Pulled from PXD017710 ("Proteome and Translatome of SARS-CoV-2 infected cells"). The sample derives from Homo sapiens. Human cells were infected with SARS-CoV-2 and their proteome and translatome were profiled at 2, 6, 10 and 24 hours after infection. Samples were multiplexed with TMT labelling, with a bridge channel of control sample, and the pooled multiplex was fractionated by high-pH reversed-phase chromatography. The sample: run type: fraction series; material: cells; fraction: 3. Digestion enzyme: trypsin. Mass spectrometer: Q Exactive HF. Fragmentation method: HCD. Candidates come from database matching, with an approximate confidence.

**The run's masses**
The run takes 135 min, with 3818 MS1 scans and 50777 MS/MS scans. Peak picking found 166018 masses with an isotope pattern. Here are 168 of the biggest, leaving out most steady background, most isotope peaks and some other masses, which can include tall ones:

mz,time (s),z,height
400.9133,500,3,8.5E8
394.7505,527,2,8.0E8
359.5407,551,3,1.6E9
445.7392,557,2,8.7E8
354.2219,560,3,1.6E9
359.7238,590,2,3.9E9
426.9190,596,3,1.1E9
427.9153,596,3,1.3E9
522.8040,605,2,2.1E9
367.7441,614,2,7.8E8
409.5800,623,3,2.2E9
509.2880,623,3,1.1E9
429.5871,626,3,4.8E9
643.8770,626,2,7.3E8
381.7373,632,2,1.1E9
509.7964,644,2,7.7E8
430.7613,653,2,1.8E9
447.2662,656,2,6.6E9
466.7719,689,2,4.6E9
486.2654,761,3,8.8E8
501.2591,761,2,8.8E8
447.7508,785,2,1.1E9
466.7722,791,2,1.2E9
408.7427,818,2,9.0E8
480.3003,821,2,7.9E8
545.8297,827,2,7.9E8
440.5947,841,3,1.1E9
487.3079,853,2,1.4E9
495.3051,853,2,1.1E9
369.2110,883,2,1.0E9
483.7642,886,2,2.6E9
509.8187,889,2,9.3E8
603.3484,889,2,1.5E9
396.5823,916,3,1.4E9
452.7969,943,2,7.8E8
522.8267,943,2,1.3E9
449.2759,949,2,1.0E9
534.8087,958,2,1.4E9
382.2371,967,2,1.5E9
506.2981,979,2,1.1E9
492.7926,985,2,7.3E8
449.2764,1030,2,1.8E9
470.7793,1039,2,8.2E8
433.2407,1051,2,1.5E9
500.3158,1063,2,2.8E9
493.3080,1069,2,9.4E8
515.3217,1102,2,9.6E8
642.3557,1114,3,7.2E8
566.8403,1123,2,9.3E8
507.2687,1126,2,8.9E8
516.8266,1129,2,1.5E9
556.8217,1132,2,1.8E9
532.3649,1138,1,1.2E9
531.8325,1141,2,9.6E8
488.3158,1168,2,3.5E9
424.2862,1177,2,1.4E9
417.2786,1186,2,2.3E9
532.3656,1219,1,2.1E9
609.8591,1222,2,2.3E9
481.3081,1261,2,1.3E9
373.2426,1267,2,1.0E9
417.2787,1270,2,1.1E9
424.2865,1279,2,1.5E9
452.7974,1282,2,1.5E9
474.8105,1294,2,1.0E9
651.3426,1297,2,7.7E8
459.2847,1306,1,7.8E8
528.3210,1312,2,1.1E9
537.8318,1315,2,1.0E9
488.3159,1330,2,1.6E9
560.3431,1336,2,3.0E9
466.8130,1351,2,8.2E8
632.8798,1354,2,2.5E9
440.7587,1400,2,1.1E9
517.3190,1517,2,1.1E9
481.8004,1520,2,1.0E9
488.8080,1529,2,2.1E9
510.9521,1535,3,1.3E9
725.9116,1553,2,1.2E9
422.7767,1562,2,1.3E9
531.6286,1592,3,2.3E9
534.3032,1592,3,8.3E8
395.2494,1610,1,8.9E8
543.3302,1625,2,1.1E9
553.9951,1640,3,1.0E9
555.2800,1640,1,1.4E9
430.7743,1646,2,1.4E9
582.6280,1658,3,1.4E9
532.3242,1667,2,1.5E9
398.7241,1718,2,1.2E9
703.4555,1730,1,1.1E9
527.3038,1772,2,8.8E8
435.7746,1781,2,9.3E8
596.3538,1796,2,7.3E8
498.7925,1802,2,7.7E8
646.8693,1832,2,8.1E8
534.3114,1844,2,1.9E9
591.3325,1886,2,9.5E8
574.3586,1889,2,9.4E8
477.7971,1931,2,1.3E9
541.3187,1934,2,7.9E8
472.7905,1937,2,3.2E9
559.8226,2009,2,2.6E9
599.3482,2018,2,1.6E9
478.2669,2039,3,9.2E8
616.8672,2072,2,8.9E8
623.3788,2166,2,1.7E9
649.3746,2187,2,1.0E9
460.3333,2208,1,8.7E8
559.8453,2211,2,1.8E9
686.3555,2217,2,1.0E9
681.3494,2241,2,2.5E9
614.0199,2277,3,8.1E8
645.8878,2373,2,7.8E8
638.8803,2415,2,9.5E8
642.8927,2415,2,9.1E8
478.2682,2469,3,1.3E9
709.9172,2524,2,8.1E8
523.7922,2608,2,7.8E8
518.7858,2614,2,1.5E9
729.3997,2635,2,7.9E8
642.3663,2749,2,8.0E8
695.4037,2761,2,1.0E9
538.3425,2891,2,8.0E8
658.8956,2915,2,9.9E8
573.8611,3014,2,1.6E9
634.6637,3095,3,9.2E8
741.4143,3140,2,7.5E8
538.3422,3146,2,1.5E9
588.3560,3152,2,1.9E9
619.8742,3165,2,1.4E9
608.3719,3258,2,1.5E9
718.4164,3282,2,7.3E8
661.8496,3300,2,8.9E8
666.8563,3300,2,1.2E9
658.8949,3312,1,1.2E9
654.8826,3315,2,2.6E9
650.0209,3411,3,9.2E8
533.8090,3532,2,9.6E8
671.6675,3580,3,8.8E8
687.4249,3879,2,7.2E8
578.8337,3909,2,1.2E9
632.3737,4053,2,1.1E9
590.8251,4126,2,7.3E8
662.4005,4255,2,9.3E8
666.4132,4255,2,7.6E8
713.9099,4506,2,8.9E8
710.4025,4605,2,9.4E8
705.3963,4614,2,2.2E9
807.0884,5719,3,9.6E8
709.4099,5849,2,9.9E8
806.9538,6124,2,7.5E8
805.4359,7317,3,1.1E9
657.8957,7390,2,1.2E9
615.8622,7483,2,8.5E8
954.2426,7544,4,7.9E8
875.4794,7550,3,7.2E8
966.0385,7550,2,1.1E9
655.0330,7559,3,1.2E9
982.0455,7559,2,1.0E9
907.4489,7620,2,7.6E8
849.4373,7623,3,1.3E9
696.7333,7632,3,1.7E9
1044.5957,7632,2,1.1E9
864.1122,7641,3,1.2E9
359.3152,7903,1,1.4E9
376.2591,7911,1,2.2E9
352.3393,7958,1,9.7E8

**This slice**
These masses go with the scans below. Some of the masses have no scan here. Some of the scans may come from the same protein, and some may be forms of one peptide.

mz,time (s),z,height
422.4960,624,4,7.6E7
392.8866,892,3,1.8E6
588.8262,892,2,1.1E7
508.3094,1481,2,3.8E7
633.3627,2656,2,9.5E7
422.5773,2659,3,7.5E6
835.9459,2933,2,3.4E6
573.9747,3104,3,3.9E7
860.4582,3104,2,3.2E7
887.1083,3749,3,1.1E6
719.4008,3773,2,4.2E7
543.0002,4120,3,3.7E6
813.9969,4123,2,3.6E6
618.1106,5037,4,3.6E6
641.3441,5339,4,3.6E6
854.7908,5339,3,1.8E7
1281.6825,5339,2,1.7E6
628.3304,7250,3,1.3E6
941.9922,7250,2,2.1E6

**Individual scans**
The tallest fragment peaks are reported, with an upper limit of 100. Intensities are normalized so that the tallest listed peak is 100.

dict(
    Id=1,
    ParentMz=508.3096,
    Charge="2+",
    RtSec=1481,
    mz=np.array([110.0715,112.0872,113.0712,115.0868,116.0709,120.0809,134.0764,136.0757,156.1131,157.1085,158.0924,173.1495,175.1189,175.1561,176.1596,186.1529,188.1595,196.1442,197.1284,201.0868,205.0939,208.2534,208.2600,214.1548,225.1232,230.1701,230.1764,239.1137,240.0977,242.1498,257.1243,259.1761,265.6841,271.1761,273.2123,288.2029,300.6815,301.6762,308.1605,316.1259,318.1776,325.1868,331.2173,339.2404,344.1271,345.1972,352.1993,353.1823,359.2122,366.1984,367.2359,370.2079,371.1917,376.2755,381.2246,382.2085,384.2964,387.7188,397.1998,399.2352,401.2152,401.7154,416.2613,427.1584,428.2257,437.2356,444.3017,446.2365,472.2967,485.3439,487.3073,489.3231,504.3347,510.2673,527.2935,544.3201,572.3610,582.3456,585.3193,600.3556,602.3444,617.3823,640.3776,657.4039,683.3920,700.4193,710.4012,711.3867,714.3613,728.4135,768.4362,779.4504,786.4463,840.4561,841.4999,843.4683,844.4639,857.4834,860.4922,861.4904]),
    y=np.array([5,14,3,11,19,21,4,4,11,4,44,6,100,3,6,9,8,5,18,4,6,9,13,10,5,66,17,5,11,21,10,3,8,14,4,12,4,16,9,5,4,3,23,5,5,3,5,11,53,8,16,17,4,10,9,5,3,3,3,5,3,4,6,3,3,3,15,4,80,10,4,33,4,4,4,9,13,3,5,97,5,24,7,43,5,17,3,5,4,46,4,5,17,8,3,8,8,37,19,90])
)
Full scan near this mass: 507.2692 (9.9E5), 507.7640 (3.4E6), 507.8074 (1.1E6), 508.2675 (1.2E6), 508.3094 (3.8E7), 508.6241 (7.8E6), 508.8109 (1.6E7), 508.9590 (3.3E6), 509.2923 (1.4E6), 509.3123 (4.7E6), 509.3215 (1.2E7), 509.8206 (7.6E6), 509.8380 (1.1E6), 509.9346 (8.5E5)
Proposed peptide: (tmt)-EIGAQLR
Confidence in the match: 0.99
Ions assigned: 175.1189: y1 +R | 288.2029: y2 +L | 416.2613: y3 +Q | 544.3201: y5 +GA | 657.4039: y6 +I | 359.2122: b1 +(tmt)-E | 472.2967: b2 +I | 600.3556: b4 +GA | 728.4135: b5 +Q | 841.4999: b6 +L | 157.1085: y1-H2O | 158.0924: y1-NH3 | 271.1761: y2-NH3 | 399.2352: y3-NH3 | 527.2935: y5-NH3 | 640.3776: y6-NH3 | 582.3456: b4-H2O | 710.4012: b5-H2O | 711.3867: b5-NH3 | 331.2173: a1 | 444.3017: a2 | 572.3610: a4 | 700.4193: a5 | 214.1548: int. QL-CO | 242.1498: int. QL | 257.1243: int. GAQ | 370.2079: int. IGAQ | 112.0872: imm(R-NH3) | 230.1701: tag ion

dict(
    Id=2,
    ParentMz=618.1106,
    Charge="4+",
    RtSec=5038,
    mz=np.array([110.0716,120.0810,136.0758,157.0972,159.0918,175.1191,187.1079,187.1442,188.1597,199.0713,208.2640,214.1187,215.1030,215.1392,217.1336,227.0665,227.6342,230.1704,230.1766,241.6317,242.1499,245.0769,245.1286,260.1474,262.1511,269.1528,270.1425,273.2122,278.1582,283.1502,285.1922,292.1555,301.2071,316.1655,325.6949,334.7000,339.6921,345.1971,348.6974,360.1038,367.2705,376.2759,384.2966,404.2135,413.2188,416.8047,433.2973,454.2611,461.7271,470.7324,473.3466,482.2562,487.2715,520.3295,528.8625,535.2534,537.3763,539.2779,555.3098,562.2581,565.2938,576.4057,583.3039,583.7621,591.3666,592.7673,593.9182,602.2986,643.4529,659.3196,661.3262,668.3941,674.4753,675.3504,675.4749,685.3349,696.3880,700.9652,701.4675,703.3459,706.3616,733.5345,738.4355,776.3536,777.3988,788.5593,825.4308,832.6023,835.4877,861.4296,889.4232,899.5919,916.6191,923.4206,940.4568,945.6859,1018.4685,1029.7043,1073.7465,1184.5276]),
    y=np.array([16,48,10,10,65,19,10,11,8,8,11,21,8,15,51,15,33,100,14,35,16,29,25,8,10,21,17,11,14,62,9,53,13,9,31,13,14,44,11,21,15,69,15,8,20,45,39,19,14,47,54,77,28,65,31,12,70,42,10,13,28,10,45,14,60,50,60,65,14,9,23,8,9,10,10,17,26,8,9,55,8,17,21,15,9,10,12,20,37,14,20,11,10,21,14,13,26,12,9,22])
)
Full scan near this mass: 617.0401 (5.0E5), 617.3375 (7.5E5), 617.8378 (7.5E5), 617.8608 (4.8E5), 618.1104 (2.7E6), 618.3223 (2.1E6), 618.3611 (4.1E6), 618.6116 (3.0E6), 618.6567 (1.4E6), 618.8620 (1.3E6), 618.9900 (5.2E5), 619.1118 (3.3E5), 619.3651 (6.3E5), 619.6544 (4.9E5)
Proposed peptide: (tmt)-DHTLEDEDVIQIVK(tmt)K(tmt)
Confidence in the match: 0.99
Ions assigned: 376.2759: y1 +K(tmt) | 733.5345: y2 +K(tmt) | 367.2705: y2++ | 832.6023: y3 +V | 416.8047: y3++ | 945.6859: y4 +I | 473.3466: y4++ | 1073.7465: y5 +Q | 537.3763: y5++ | 593.9182: y6++ +I | 643.4529: y7++ +V | 700.9652: y8++ +D | 345.1971: b1 +(tmt)-D | 482.2562: b2 +H | 241.6317: b2++ | 583.3039: b3 +T | 292.1555: b3++ | 696.3880: b4 +L | 348.6974: b4++ | 825.4308: b5 +E | 413.2188: b5++ | 940.4568: b6 +D | 470.7324: b6++ | 535.2534: b7++ +E | 1184.5276: b8 +D | 592.7673: b8++ | 528.8625: y5-NH3++ | 565.2938: b3-H2O | 283.1502: b3-H2O++ | 339.6921: b4-H2O++ | 404.2135: b5-H2O++ | 461.7271: b6-H2O++ | 583.7621: b8-H2O++ | 454.2611: a2 | 555.3098: a3 | 668.3941: a4 | 187.1079: int. DV-CO | 187.1442: int. TL-CO | 215.1030: int. DV | 215.1392: int. TL | 227.0665: int. ED-H2O | 242.1499: int. IQ | 245.0769: int. ED | 360.1038: int. DED | 110.0716: imm(H) | 230.1704: tag ion | 701.4675: y8++ isotope
Apparently also in the isolation window: (tmt)-AADDTWEPFASGK(tmt) [z=3] - 433.2973: y2 | 487.2715: b3 | 520.3295: y3 | 591.3666: y4 | 602.2986: b4 | 703.3459: b5 | 738.4355: y5 | 835.4877: y6 | 889.4232: b6 | 1018.4685: b7

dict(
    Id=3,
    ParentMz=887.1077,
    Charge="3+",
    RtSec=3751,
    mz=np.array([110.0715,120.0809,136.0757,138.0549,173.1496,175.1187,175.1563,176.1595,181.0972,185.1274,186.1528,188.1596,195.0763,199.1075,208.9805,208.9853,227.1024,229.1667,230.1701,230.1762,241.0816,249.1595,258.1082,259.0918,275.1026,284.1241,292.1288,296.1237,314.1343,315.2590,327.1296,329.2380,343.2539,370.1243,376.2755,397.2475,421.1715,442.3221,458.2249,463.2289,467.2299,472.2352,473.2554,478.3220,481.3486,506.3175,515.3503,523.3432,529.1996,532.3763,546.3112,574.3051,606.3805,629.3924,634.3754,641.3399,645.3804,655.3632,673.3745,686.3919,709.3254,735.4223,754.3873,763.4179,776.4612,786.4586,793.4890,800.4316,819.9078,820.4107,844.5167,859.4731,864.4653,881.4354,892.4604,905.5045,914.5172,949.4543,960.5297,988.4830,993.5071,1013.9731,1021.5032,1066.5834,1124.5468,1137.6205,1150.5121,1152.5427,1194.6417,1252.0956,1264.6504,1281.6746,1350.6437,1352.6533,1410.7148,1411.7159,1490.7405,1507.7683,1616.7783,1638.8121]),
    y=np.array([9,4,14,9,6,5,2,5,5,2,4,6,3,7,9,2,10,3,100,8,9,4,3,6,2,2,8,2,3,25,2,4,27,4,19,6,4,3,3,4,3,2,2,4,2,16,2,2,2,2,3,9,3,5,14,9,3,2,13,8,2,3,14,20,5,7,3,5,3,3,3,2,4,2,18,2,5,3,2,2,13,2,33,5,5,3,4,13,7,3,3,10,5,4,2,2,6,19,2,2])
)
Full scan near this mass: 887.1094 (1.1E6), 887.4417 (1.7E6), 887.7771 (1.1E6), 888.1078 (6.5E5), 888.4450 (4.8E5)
Proposed peptide: (tmt)-IYQEEEMPESGAGSEFNRK(tmt)
Confidence in the match: 0.99
Ions assigned: 376.2755: y1 +K(tmt) | 532.3763: y2 +R | 793.4890: y4 +FN | 397.2475: y4++ | 1066.5834: y7 +GSE | 1137.6205: y8 +A | 1194.6417: y9 +G | 1281.6746: y10 +S | 641.3399: y10++ | 1410.7148: y11 +E | 1507.7683: y12 +P | 754.3873: y12++ | 1638.8121: y13 +M | 819.9078: y13++ | 343.2539: b1 +(tmt)-I | 506.3175: b2 +Y | 634.3754: b3 +Q | 763.4179: b4 +E | 892.4604: b5 +E | 1021.5032: b6 +E | 1152.5427: b7 +M | 515.3503: y2-NH3 | 629.3924: y3-NH3 | 776.4612: y4-NH3 | 905.5045: y5-NH3 | 1264.6504: y10-NH3 | 1490.7405: y12-NH3 | 1150.5121: y18-NH3++ | 315.2590: a1 | 478.3220: a2 | 606.3805: a3 | 735.4223: a4 | 864.4653: a5 | 993.5071: a6 | 1124.5468: a7 | 881.4354: p-NH3+++ | 199.1075: int. PE-CO | 227.1024: int. PE | 241.0816: int. EE-H2O | 258.1082: int. QE | 259.0918: int. EE | 292.1288: int. YQ | 296.1237: int. PES-H2O | 314.1343: int. PES | 421.1715: int. YQE | 120.0809: imm(F) | 136.0757: imm(Y) | 230.1701: tag ion | 820.4107: y13++ isotope | 1411.7159: y11 isotope

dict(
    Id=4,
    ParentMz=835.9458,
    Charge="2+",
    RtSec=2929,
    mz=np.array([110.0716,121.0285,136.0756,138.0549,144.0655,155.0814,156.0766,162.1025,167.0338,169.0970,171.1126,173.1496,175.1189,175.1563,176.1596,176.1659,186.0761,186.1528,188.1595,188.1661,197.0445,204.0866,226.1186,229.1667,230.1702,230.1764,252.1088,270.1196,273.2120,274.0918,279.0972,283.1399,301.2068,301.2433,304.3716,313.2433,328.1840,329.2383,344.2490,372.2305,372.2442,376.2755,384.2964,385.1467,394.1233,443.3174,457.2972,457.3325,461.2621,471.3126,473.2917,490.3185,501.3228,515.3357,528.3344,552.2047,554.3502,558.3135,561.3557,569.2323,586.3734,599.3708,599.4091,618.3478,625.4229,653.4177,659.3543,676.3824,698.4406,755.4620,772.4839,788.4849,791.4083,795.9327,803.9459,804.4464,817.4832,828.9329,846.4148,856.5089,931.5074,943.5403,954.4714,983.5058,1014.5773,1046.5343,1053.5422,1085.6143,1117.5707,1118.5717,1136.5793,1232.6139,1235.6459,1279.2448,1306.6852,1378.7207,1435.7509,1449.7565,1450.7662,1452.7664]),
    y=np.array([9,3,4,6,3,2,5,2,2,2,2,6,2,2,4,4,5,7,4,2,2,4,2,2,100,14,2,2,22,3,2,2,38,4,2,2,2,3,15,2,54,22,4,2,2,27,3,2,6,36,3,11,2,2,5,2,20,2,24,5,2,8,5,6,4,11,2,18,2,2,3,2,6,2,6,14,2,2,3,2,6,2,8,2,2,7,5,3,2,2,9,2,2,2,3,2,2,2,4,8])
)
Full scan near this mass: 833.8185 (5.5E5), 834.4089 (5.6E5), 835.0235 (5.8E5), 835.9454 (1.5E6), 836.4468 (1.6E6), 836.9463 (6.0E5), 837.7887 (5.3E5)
Proposed peptide: (tmt)-AAVM(ox)VYDDANK(tmt)
Confidence in the match: 0.99
Ions assigned: 376.2755: y1 +K(tmt) | 490.3185: y2 +N | 561.3557: y3 +A | 676.3824: y4 +D | 791.4083: y5 +D | 954.4714: y6 +Y | 1053.5422: y7 +V | 301.2068: b1 +(tmt)-A | 372.2442: b2 +A | 471.3126: b3 +V | 618.3478: b4 +M(ox) | 473.2917: y2-NH3 | 659.3543: y4-NH3 | 1136.5793: y8-CH4SO | 1235.6459: y9-CH4SO | 1306.6852: y10-CH4SO | 554.3502: b4-CH4SO | 653.4177: b5-CH4SO | 931.5074: b7-CH4SO | 1046.5343: b8-CH4SO | 1117.5707: b9-CH4SO | 273.2120: a1 | 344.2490: a2 | 443.3174: a3 | 803.9459: p-CH4SO++ | 171.1126: int. AV | 279.0972: int. YD | 394.1233: int. YDD | 136.0756: imm(Y) | 230.1702: tag ion | 1118.5717: b9-CH4SO isotope

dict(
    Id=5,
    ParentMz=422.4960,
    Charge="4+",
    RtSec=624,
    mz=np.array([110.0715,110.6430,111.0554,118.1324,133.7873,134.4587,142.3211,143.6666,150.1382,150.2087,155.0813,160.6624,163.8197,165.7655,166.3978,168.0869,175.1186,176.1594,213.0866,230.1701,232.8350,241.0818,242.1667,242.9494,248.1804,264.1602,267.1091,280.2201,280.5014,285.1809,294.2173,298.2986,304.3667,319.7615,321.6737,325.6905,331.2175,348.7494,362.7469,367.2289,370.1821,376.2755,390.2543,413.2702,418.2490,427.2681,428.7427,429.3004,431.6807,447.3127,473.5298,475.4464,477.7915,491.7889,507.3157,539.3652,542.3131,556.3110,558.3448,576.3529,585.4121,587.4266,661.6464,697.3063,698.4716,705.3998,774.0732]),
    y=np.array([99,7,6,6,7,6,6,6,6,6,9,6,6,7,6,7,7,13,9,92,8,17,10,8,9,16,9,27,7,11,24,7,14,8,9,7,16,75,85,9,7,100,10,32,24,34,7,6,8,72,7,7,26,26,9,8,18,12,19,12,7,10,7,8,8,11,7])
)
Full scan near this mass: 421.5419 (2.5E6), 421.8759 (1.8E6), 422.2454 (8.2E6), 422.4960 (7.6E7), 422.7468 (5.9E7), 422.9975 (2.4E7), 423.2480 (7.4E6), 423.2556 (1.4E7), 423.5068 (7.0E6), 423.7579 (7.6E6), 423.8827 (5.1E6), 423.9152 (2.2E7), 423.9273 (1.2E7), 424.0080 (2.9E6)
Proposed peptide: (tmt)-K(tmt)HEEEEAK(tmt)
Confidence in the match: 0.99
Ions assigned: 376.2755: y1 +K(tmt) | 447.3127: y2 +A | 576.3529: y3 +E | 705.3998: y4 +E | 587.4266: b1 +(tmt)-K(tmt) | 294.2173: b1++ | 362.7469: b2++ +H | 242.1667: b2+++ | 427.2681: b3++ +E | 285.1809: b3+++ | 491.7889: b4++ +E | 556.3110: b5++ +E | 429.3004: y2-H2O | 558.3448: y3-H2O | 267.1091: int. HE | 110.0715: imm(H) | 230.1701: tag ion

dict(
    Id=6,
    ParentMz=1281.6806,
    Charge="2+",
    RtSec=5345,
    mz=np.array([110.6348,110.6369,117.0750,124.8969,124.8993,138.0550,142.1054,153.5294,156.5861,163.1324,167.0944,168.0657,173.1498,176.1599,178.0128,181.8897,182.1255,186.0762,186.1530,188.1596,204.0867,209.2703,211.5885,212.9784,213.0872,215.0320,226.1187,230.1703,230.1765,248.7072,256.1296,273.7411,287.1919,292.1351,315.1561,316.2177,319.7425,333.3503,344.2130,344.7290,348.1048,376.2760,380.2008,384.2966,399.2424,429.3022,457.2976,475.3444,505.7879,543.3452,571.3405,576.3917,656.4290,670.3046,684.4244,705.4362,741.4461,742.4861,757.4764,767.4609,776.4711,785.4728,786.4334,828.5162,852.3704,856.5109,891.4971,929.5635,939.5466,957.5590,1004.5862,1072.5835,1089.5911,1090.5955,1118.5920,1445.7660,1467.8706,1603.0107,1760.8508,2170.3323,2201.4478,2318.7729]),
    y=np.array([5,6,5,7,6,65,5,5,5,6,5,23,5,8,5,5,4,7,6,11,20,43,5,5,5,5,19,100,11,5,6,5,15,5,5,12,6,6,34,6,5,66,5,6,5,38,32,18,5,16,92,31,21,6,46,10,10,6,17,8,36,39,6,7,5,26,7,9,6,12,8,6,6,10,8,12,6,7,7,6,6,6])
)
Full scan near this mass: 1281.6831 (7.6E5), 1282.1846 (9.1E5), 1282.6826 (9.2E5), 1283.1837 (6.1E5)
Proposed peptide: (tmt)-GGINLTATC(cam)PQSELDAETVK(tmt)
Confidence in the match: 0.99
Ions assigned: 376.2760: y1 +K(tmt) | 475.3444: y2 +V | 576.3917: y3 +T | 705.4362: y4 +E | 776.4711: y5 +A | 891.4971: y6 +D | 1004.5862: y7 +L | 1445.7660: y11 | 287.1919: b1 +(tmt)-G | 344.2130: b2 +G | 457.2976: b3 +I | 571.3405: b4 +N | 684.4244: b5 +L | 785.4728: b6 +T | 856.5109: b7 +A | 957.5590: b8 +T | 1760.8508: y14-NH3 | 767.4609: b6-H2O | 939.5466: b8-H2O | 316.2177: a2 | 429.3022: a3 | 543.3452: a4 | 656.4290: a5 | 757.4764: a6 | 828.5162: a7 | 929.5635: a8 | 226.1187: int. PQ | 670.3046: int. PQSELD | 230.1703: tag ion

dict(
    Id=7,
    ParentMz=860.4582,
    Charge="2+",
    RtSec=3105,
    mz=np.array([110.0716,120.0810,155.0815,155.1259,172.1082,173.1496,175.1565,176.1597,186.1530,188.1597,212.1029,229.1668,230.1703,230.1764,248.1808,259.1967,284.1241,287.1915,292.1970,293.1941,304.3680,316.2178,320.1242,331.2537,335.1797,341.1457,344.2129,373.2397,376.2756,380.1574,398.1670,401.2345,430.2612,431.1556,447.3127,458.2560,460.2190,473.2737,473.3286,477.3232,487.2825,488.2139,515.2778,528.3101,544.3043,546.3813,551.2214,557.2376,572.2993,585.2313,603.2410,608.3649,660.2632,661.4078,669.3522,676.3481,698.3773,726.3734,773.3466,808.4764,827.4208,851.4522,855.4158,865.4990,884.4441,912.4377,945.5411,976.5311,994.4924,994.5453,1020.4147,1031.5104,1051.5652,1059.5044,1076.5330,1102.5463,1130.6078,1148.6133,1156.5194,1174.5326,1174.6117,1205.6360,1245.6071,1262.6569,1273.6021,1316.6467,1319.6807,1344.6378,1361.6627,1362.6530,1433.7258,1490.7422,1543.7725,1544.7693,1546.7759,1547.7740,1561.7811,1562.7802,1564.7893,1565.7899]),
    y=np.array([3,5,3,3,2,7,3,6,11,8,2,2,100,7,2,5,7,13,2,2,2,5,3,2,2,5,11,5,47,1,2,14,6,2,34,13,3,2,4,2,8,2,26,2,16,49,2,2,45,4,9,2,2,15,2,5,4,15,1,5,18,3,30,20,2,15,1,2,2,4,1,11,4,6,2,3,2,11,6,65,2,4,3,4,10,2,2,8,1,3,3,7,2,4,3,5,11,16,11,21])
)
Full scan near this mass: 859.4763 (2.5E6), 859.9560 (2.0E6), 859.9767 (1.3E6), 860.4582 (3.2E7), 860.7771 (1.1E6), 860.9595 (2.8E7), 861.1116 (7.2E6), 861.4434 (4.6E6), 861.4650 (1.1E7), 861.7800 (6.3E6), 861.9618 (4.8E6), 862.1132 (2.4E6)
Proposed peptide: (tmt)-GGGGGGPGEGFDVAK(tmt)
Confidence in the match: 0.99
Ions assigned: 376.2756: y1 +K(tmt) | 447.3127: y2 +A | 546.3813: y3 +V | 661.4078: y4 +D | 808.4764: y5 +F | 865.4990: y6 +G | 994.5453: y7 +E | 1051.5652: y8 +G | 1148.6133: y9 +P | 1205.6360: y10 +G | 1262.6569: y11 +G | 1319.6807: y12 +G | 1433.7258: y14 +GG | 287.1915: b1 +(tmt)-G | 344.2129: b2 +G | 401.2345: b3 +G | 458.2560: b4 +G | 515.2778: b5 +G | 572.2993: b6 +G | 669.3522: b7 +P | 726.3734: b8 +G | 855.4158: b9 +E | 912.4377: b10 +G | 1059.5044: b11 +F | 1174.5326: b12 +D | 1273.6021: b13 +V | 1344.6378: b14 +A | 976.5311: y7-H2O | 1130.6078: y9-H2O | 1156.5194: b12-H2O | 259.1967: a1 | 316.2178: a2 | 373.2397: a3 | 430.2612: a4 | 487.2825: a5 | 544.3043: a6 | 698.3773: a8 | 827.4208: a9 | 884.4441: a10 | 1031.5104: a11 | 1245.6071: a13 | 1316.6467: a14 | 851.4522: p-H2O++ | 155.0815: int. GP | 212.1029: int. GGP | 284.1241: int. PGE | 320.1242: int. GFD | 341.1457: int. GPGE | 488.2139: int. PGEGF | 603.2410: int. PGEGFD | 120.0810: imm(F) | 230.1703: tag ion

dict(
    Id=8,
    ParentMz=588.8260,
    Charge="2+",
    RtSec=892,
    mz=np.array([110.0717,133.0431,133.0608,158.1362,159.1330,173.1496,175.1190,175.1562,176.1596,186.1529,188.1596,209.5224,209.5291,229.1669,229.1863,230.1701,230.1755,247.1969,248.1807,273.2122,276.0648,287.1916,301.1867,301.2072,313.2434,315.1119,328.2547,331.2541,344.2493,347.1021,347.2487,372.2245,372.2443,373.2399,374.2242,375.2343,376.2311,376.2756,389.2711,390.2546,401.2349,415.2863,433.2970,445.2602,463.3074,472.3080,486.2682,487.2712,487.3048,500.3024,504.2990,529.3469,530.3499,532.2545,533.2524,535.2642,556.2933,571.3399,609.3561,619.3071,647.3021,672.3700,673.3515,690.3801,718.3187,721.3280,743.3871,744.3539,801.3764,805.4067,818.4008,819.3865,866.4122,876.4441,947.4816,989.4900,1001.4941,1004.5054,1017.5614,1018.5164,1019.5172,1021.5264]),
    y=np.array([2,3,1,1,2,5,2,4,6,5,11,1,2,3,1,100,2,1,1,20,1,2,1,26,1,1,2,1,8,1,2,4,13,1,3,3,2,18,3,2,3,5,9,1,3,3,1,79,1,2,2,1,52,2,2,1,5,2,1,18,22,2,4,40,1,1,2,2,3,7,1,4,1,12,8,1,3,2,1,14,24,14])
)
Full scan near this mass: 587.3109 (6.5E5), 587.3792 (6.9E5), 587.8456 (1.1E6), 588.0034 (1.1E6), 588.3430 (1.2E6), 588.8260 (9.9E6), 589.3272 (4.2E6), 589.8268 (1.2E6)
Proposed peptide: (tmt)-AADC(cam)PGK(tmt)
Confidence in the match: 0.99
Ions assigned: 376.2756: y1 +K(tmt) | 433.2970: y2 +G | 530.3499: y3 +P | 690.3801: y4 +C(cam) | 805.4067: y5 +D | 876.4441: y6 +A | 301.2072: b1 +(tmt)-A | 372.2443: b2 +A | 487.2712: b3 +D | 647.3021: b4 +C(cam) | 744.3539: b5 +P | 801.3764: b6 +G | 415.2863: y2-H2O | 672.3700: y4-H2O | 673.3515: y4-NH3 | 273.2122: a1 | 344.2493: a2 | 619.3071: a4 | 276.0648: int. DC(cam) | 315.1119: int. C(cam)PG | 347.1021: int. ADC(cam) | 133.0431: imm(C(cam)) | 230.1701: tag ion

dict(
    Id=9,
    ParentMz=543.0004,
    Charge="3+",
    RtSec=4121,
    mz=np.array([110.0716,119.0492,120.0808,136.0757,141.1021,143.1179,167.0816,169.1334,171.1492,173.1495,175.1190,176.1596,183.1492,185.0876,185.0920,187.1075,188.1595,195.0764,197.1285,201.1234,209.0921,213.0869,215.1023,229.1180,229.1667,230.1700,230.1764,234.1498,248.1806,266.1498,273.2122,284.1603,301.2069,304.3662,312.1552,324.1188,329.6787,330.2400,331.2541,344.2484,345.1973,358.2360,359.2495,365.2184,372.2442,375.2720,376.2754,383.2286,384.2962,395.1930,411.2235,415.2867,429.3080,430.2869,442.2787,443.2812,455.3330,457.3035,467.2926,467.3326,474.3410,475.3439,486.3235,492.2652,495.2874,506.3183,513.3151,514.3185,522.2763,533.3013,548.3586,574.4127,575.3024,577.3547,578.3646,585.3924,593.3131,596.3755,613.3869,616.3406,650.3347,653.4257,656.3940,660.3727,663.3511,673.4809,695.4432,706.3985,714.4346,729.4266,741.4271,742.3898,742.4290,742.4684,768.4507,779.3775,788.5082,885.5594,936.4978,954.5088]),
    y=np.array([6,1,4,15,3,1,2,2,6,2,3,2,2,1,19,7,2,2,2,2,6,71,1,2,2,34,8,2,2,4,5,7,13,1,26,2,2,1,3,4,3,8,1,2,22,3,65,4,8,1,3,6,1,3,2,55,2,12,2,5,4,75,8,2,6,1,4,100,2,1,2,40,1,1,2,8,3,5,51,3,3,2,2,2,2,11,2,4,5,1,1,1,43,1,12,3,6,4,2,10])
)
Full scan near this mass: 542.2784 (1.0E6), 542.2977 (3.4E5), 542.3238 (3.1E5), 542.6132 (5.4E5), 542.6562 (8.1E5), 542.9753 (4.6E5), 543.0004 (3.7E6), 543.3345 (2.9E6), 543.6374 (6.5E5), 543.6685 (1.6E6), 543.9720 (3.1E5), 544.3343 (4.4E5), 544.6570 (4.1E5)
Proposed peptide: (tmt)-AAAAVEPDVVVK(tmt)
Confidence in the match: 0.99
Ions assigned: 376.2754: y1 +K(tmt) | 475.3439: y2 +V | 574.4127: y3 +V | 673.4809: y4 +V | 788.5082: y5 +D | 885.5594: y6 +P | 301.2069: b1 +(tmt)-A | 372.2442: b2 +A | 443.2812: b3 +A | 514.3185: b4 +A | 613.3869: b5 +V | 742.4290: b6 +E | 954.5088: b8 +PD | 359.2495: y1-NH3 | 936.4978: b8-H2O | 273.2122: a1 | 344.2484: a2 | 415.2867: a3 | 486.3235: a4 | 585.3924: a5 | 714.4346: a6 | 185.0920: int. PD-CO | 187.1075: int. DV-CO | 201.1234: int. VE-CO | 213.0869: int. PD | 215.1023: int. DV | 229.1180: int. VE | 312.1552: int. PDV | 411.2235: int. PDVV | 230.1700: tag ion

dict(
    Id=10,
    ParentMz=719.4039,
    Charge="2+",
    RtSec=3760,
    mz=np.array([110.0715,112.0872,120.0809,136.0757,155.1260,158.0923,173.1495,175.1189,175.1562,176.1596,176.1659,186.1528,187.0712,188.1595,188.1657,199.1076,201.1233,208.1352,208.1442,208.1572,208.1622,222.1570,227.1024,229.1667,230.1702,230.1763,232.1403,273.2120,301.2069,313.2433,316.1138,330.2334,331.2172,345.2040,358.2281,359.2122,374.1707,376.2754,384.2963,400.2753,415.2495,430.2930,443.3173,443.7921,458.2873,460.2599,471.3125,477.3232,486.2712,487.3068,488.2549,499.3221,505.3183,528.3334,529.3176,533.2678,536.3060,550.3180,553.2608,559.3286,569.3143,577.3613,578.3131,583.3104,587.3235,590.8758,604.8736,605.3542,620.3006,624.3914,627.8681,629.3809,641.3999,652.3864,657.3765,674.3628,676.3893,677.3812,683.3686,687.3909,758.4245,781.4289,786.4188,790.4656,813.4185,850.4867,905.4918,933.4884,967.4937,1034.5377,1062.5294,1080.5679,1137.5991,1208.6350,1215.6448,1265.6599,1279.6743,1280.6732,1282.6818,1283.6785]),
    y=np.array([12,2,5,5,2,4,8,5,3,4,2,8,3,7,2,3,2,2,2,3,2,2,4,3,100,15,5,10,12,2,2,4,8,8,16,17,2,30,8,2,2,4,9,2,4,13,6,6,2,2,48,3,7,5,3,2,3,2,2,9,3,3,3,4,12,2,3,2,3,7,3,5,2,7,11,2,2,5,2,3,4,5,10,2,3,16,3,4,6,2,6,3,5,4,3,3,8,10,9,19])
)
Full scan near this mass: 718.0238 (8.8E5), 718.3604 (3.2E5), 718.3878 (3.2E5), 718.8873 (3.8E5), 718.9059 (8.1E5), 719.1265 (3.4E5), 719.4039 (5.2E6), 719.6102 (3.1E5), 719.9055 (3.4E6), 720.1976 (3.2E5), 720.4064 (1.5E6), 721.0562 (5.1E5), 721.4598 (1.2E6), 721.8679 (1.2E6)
Proposed peptide: (tmt)-AGLGEEFEK(tmt)
Confidence in the match: 0.99
Ions assigned: 376.2754: y1 +K(tmt) | 505.3183: y2 +E | 652.3864: y3 +F | 781.4289: y4 +E | 967.4937: y6 +GE | 1080.5679: y7 +L | 1137.5991: y8 +G | 301.2069: b1 +(tmt)-A | 358.2281: b2 +G | 471.3125: b3 +L | 528.3334: b4 +G | 657.3765: b5 +E | 786.4188: b6 +E | 933.4884: b7 +F | 1062.5294: b8 +E | 487.3068: y2-H2O | 273.2120: a1 | 330.2334: a2 | 443.3173: a3 | 629.3809: a5 | 758.4245: a6 | 905.4918: a7 | 1034.5377: a8 | 316.1138: int. GEE | 120.0809: imm(F) | 230.1702: tag ion

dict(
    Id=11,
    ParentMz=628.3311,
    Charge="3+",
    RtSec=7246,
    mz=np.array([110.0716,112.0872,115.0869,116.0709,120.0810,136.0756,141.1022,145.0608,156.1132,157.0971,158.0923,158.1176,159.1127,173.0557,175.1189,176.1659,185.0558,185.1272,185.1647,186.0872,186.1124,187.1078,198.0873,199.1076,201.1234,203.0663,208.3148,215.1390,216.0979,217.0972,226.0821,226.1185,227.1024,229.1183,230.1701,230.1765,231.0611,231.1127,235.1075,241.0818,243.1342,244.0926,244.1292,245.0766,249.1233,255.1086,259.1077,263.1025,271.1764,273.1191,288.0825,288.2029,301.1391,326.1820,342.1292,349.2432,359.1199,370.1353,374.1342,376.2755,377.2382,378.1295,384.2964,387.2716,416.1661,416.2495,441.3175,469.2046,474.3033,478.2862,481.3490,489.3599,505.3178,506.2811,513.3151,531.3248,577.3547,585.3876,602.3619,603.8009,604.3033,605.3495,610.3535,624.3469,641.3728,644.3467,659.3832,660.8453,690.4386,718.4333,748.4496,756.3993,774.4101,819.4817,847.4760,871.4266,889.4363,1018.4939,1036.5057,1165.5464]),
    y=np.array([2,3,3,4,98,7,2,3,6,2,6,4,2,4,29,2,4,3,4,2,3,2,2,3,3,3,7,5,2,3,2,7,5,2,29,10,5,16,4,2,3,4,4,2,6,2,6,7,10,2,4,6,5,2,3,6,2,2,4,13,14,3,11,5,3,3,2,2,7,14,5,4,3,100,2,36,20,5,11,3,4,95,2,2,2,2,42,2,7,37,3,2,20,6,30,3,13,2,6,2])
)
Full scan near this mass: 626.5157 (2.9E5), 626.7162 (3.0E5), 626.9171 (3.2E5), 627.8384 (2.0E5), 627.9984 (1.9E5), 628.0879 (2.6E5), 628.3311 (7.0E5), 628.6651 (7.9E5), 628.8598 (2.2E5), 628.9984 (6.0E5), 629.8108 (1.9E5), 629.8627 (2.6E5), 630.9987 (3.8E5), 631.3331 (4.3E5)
Proposed peptide: (tmt)-FEVIEFDDGAGSVLR
Confidence in the match: 0.99
Ions assigned: 175.1189: y1 +R | 288.2029: y2 +L | 387.2716: y3 +V | 474.3033: y4 +S | 531.3248: y5 +G | 602.3619: y6 +A | 659.3832: y7 +G | 774.4101: y8 +D | 889.4363: y9 +D | 1036.5057: y10 +F | 1165.5464: y11 +E | 377.2382: b1 +(tmt)-F | 506.2811: b2 +E | 605.3495: b3 +V | 718.4333: b4 +I | 847.4760: b5 +E | 158.0923: y1-NH3 | 271.1764: y2-NH3 | 513.3151: y5-H2O | 641.3728: y7-H2O | 756.3993: y8-H2O | 871.4266: y9-H2O | 1018.4939: y10-H2O | 349.2432: a1 | 478.2862: a2 | 577.3547: a3 | 690.4386: a4 | 819.4817: a5 | 145.0608: int. GS | 159.1127: int. SV-CO | 173.0557: int. DG | 186.0872: int. GAG | 187.1078: int. SV | 198.0873: int. AGS-H2O | 201.1234: int. EV-CO | 203.0663: int. DD-CO | 215.1390: int. IE-CO | 216.0979: int. AGS | 226.1185: int. GSV-H2O | 229.1183: int. EV | 231.0611: int. DD | 235.1075: int. FD-CO | 243.1342: int. IE | 244.0926: int. DGA | 244.1292: int. GSV | 263.1025: int. FD | 273.1191: int. GAGS | 288.0825: int. DDG | 359.1199: int. DDGA | 378.1295: int. FDD | 112.0872: imm(R-NH3) | 120.0810: imm(F) | 230.1701: tag ion

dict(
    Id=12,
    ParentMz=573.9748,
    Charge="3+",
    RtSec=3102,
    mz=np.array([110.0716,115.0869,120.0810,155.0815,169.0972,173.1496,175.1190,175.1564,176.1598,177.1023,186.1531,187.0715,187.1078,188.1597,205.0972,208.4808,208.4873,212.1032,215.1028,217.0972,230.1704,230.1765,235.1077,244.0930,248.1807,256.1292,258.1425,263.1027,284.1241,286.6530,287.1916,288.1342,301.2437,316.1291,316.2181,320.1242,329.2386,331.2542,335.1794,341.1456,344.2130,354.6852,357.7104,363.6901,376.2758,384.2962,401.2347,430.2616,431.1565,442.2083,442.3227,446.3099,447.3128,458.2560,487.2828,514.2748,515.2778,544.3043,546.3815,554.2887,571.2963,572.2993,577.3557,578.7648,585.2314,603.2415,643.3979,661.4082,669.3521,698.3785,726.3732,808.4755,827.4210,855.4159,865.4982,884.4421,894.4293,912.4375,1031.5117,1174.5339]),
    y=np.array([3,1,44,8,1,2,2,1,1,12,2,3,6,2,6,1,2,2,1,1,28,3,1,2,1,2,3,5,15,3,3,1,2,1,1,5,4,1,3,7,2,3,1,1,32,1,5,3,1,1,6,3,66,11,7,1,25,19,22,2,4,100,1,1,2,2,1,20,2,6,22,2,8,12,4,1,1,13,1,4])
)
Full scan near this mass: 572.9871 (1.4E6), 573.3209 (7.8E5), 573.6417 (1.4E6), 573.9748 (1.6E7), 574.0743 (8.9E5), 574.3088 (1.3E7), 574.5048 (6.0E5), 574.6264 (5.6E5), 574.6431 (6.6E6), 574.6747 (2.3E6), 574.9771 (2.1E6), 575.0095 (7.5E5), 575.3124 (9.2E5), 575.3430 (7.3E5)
Same neutral mass as scan 7, at another charge and at about the same time. Shared peaks include that scan's b10, b12, y1, y2, y3, y4, y5 and y6.
Proposed peptide: (tmt)-GGGGGGPGEGFDVAK(tmt)
Confidence in the match: 0.99
Ions assigned: 376.2758: y1 +K(tmt) | 447.3128: y2 +A | 546.3815: y3 +V | 661.4082: y4 +D | 808.4755: y5 +F | 865.4982: y6 +G | 287.1916: b1 +(tmt)-G | 344.2130: b2 +G | 401.2347: b3 +G | 458.2560: b4 +G | 515.2778: b5 +G | 572.2993: b6 +G | 669.3521: b7 +P | 726.3732: b8 +G | 855.4159: b9 +E | 912.4375: b10 +G | 1174.5339: b12 +FD | 643.3979: y4-H2O | 554.2887: b6-H2O | 894.4293: b10-H2O | 316.2181: a2 | 430.2616: a4 | 487.2828: a5 | 544.3043: a6 | 698.3785: a8 | 827.4210: a9 | 884.4421: a10 | 155.0815: int. GP | 177.1023: int. GF-CO | 187.0715: int. GE | 187.1078: int. DV-CO | 205.0972: int. GF | 212.1032: int. GGP | 215.1028: int. DV | 235.1077: int. FD-CO | 244.0930: int. GEG | 263.1027: int. FD | 284.1241: int. PGE | 320.1242: int. GFD | 341.1456: int. GPGE | 603.2415: int. PGEGFD | 120.0810: imm(F) | 230.1704: tag ion

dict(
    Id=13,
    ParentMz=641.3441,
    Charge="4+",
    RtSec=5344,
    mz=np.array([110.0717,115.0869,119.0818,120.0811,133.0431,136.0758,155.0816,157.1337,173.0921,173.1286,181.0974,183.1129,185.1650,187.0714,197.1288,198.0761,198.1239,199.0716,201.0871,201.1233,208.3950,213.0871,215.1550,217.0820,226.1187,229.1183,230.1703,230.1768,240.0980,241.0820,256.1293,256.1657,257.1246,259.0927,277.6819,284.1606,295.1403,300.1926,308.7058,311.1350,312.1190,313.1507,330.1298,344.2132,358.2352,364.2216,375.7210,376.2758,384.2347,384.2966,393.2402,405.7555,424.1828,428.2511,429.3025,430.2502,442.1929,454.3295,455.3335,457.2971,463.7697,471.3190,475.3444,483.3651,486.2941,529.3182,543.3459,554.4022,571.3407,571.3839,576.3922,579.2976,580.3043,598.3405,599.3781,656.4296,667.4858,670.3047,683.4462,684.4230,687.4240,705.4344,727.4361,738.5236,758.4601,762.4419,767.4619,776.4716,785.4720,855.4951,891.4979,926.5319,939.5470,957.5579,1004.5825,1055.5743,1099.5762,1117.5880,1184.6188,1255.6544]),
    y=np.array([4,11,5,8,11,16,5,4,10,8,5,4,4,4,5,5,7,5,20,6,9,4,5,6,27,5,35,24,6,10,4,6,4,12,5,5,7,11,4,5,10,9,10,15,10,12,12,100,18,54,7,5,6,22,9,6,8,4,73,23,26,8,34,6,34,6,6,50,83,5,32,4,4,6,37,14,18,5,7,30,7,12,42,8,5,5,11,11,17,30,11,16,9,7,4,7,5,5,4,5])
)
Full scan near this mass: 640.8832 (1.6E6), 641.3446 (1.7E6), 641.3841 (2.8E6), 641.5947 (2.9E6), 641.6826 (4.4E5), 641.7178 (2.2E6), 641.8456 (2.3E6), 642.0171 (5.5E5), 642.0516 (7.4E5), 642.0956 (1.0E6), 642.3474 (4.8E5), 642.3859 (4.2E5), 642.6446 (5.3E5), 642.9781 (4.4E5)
The same neutral mass as scan 6, at another charge and at about the same time. Recurring here: scan 6's b8, y1, y2, y3, y4, y5, y6 and y7.
Proposed peptide: (tmt)-GGINLTATC(cam)PQSELDAETVK(tmt)
Confidence in the match: 0.99
Ions assigned: 376.2758: y1 +K(tmt) | 475.3444: y2 +V | 576.3922: y3 +T | 705.4344: y4 +E | 776.4716: y5 +A | 891.4979: y6 +D | 1004.5825: y7 +L | 344.2132: b2 +(tmt)-GG | 457.2971: b3 +I | 571.3407: b4 +N | 684.4230: b5 +L | 785.4720: b6 +T | 957.5579: b8 +AT | 1117.5880: b9 +C(cam) | 687.4240: y4-H2O | 758.4601: y5-H2O | 767.4619: b6-H2O | 939.5470: b8-H2O | 1099.5762: b9-H2O | 429.3025: a3 | 543.3459: a4 | 656.4296: a5 | 295.1403: int. PQS-H2O | 313.1507: int. PQS | 442.1929: int. PQSE | 670.3047: int. PQSELD | 133.0431: imm(C(cam)) | 230.1703: tag ion

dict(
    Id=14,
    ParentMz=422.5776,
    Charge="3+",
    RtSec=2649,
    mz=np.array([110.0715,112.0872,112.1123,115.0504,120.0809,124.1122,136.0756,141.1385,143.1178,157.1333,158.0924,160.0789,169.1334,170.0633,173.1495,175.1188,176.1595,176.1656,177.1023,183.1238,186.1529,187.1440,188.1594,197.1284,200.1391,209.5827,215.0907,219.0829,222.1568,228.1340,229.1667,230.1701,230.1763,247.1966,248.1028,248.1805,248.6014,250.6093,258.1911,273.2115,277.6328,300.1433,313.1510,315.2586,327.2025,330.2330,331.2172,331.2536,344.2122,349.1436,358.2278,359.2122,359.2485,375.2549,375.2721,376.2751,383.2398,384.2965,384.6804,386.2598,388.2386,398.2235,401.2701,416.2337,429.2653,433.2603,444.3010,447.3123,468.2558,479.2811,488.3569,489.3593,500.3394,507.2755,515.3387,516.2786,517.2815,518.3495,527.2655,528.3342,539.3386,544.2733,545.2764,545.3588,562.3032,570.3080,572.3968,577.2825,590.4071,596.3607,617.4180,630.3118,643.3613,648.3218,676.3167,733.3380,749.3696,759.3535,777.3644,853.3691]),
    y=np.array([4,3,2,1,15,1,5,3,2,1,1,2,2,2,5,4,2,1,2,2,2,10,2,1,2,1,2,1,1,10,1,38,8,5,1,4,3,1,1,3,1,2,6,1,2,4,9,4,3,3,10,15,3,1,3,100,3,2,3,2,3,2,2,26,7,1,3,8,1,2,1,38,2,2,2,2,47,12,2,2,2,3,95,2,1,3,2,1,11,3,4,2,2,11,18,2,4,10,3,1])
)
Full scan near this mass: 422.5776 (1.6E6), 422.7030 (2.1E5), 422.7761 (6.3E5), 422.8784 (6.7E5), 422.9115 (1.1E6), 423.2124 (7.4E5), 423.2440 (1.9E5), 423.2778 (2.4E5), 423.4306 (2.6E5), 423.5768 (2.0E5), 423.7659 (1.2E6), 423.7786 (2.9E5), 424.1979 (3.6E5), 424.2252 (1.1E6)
Proposed peptide: (tmt)-EGEMTLK(tmt)
Confidence in the match: 0.99
Ions assigned: 376.2751: y1 +K(tmt) | 489.3593: y2 +L | 590.4071: y3 +T | 359.2122: b1 +(tmt)-E | 416.2337: b2 +G | 545.2764: b3 +E | 676.3167: b4 +M | 777.3644: b5 +T | 359.2485: y1-NH3 | 572.3968: y3-H2O | 398.2235: b2-H2O | 527.2655: b3-H2O | 759.3535: b5-H2O | 331.2172: a1 | 388.2386: a2 | 517.2815: a3 | 648.3218: a4 | 749.3696: a5 | 230.1701: tag ion

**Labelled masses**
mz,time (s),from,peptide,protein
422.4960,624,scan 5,(tmt)-K(tmt)HEEEEAK(tmt),PSMA4
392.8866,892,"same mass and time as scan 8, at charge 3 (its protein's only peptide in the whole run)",(tmt)-AADC(cam)PGK(tmt),SEC24D (rests on one peptide)
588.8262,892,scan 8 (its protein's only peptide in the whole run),(tmt)-AADC(cam)PGK(tmt),SEC24D (rests on one peptide)
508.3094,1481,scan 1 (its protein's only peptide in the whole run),(tmt)-EIGAQLR,BBC3 (rests on one peptide)
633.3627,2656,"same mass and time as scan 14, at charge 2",(tmt)-EGEMTLK(tmt),PSMA4
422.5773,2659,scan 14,(tmt)-EGEMTLK(tmt),PSMA4
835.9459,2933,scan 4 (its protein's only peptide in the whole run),(tmt)-AAVM(ox)VYDDANK(tmt),ENAH (rests on one peptide)
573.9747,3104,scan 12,(tmt)-GGGGGGPGEGFDVAK(tmt),DRG1
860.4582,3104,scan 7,(tmt)-GGGGGGPGEGFDVAK(tmt),DRG1
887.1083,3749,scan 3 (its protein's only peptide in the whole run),(tmt)-IYQEEEMPESGAGSEFNRK(tmt),GTF2F1 (rests on one peptide)
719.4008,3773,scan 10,(tmt)-AGLGEEFEK(tmt),PTPRF
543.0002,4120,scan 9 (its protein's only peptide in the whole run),(tmt)-AAAAVEPDVVVK(tmt),SELENOS (rests on one peptide)
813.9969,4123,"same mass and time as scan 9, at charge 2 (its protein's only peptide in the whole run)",(tmt)-AAAAVEPDVVVK(tmt),SELENOS (rests on one peptide)
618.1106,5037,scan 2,(tmt)-DHTLEDEDVIQIVK(tmt)K(tmt),DRG1
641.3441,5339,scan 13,(tmt)-GGINLTATC(cam)PQSELDAETVK(tmt),DRG1
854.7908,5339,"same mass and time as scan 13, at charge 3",(tmt)-GGINLTATC(cam)PQSELDAETVK(tmt),DRG1
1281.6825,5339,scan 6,(tmt)-GGINLTATC(cam)PQSELDAETVK(tmt),DRG1
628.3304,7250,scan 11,(tmt)-FEVIEFDDGAGSVLR,PTPRF
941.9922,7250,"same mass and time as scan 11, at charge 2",(tmt)-FEVIEFDDGAGSVLR,PTPRF

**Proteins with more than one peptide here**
- Scans 2, 6, 7, 12 and 13: 3 peptides of Developmentally-regulated GTP-binding protein 1 (DRG1, Q9Y295). These scans cover residues 47-61, 187-206 and 353-367 of its 367 residues.
- Scans 5 and 14: 2 peptides of Proteasome subunit alpha type-4 (PSMA4, P25789). These scans cover residues 181-187 and 239-246 of its 261 residues.
- Scans 10 and 11: 2 peptides of Receptor-type tyrosine-protein phosphatase F (PTPRF, P10586). These scans cover residues 78-92 and 898-906 of its 1907 residues.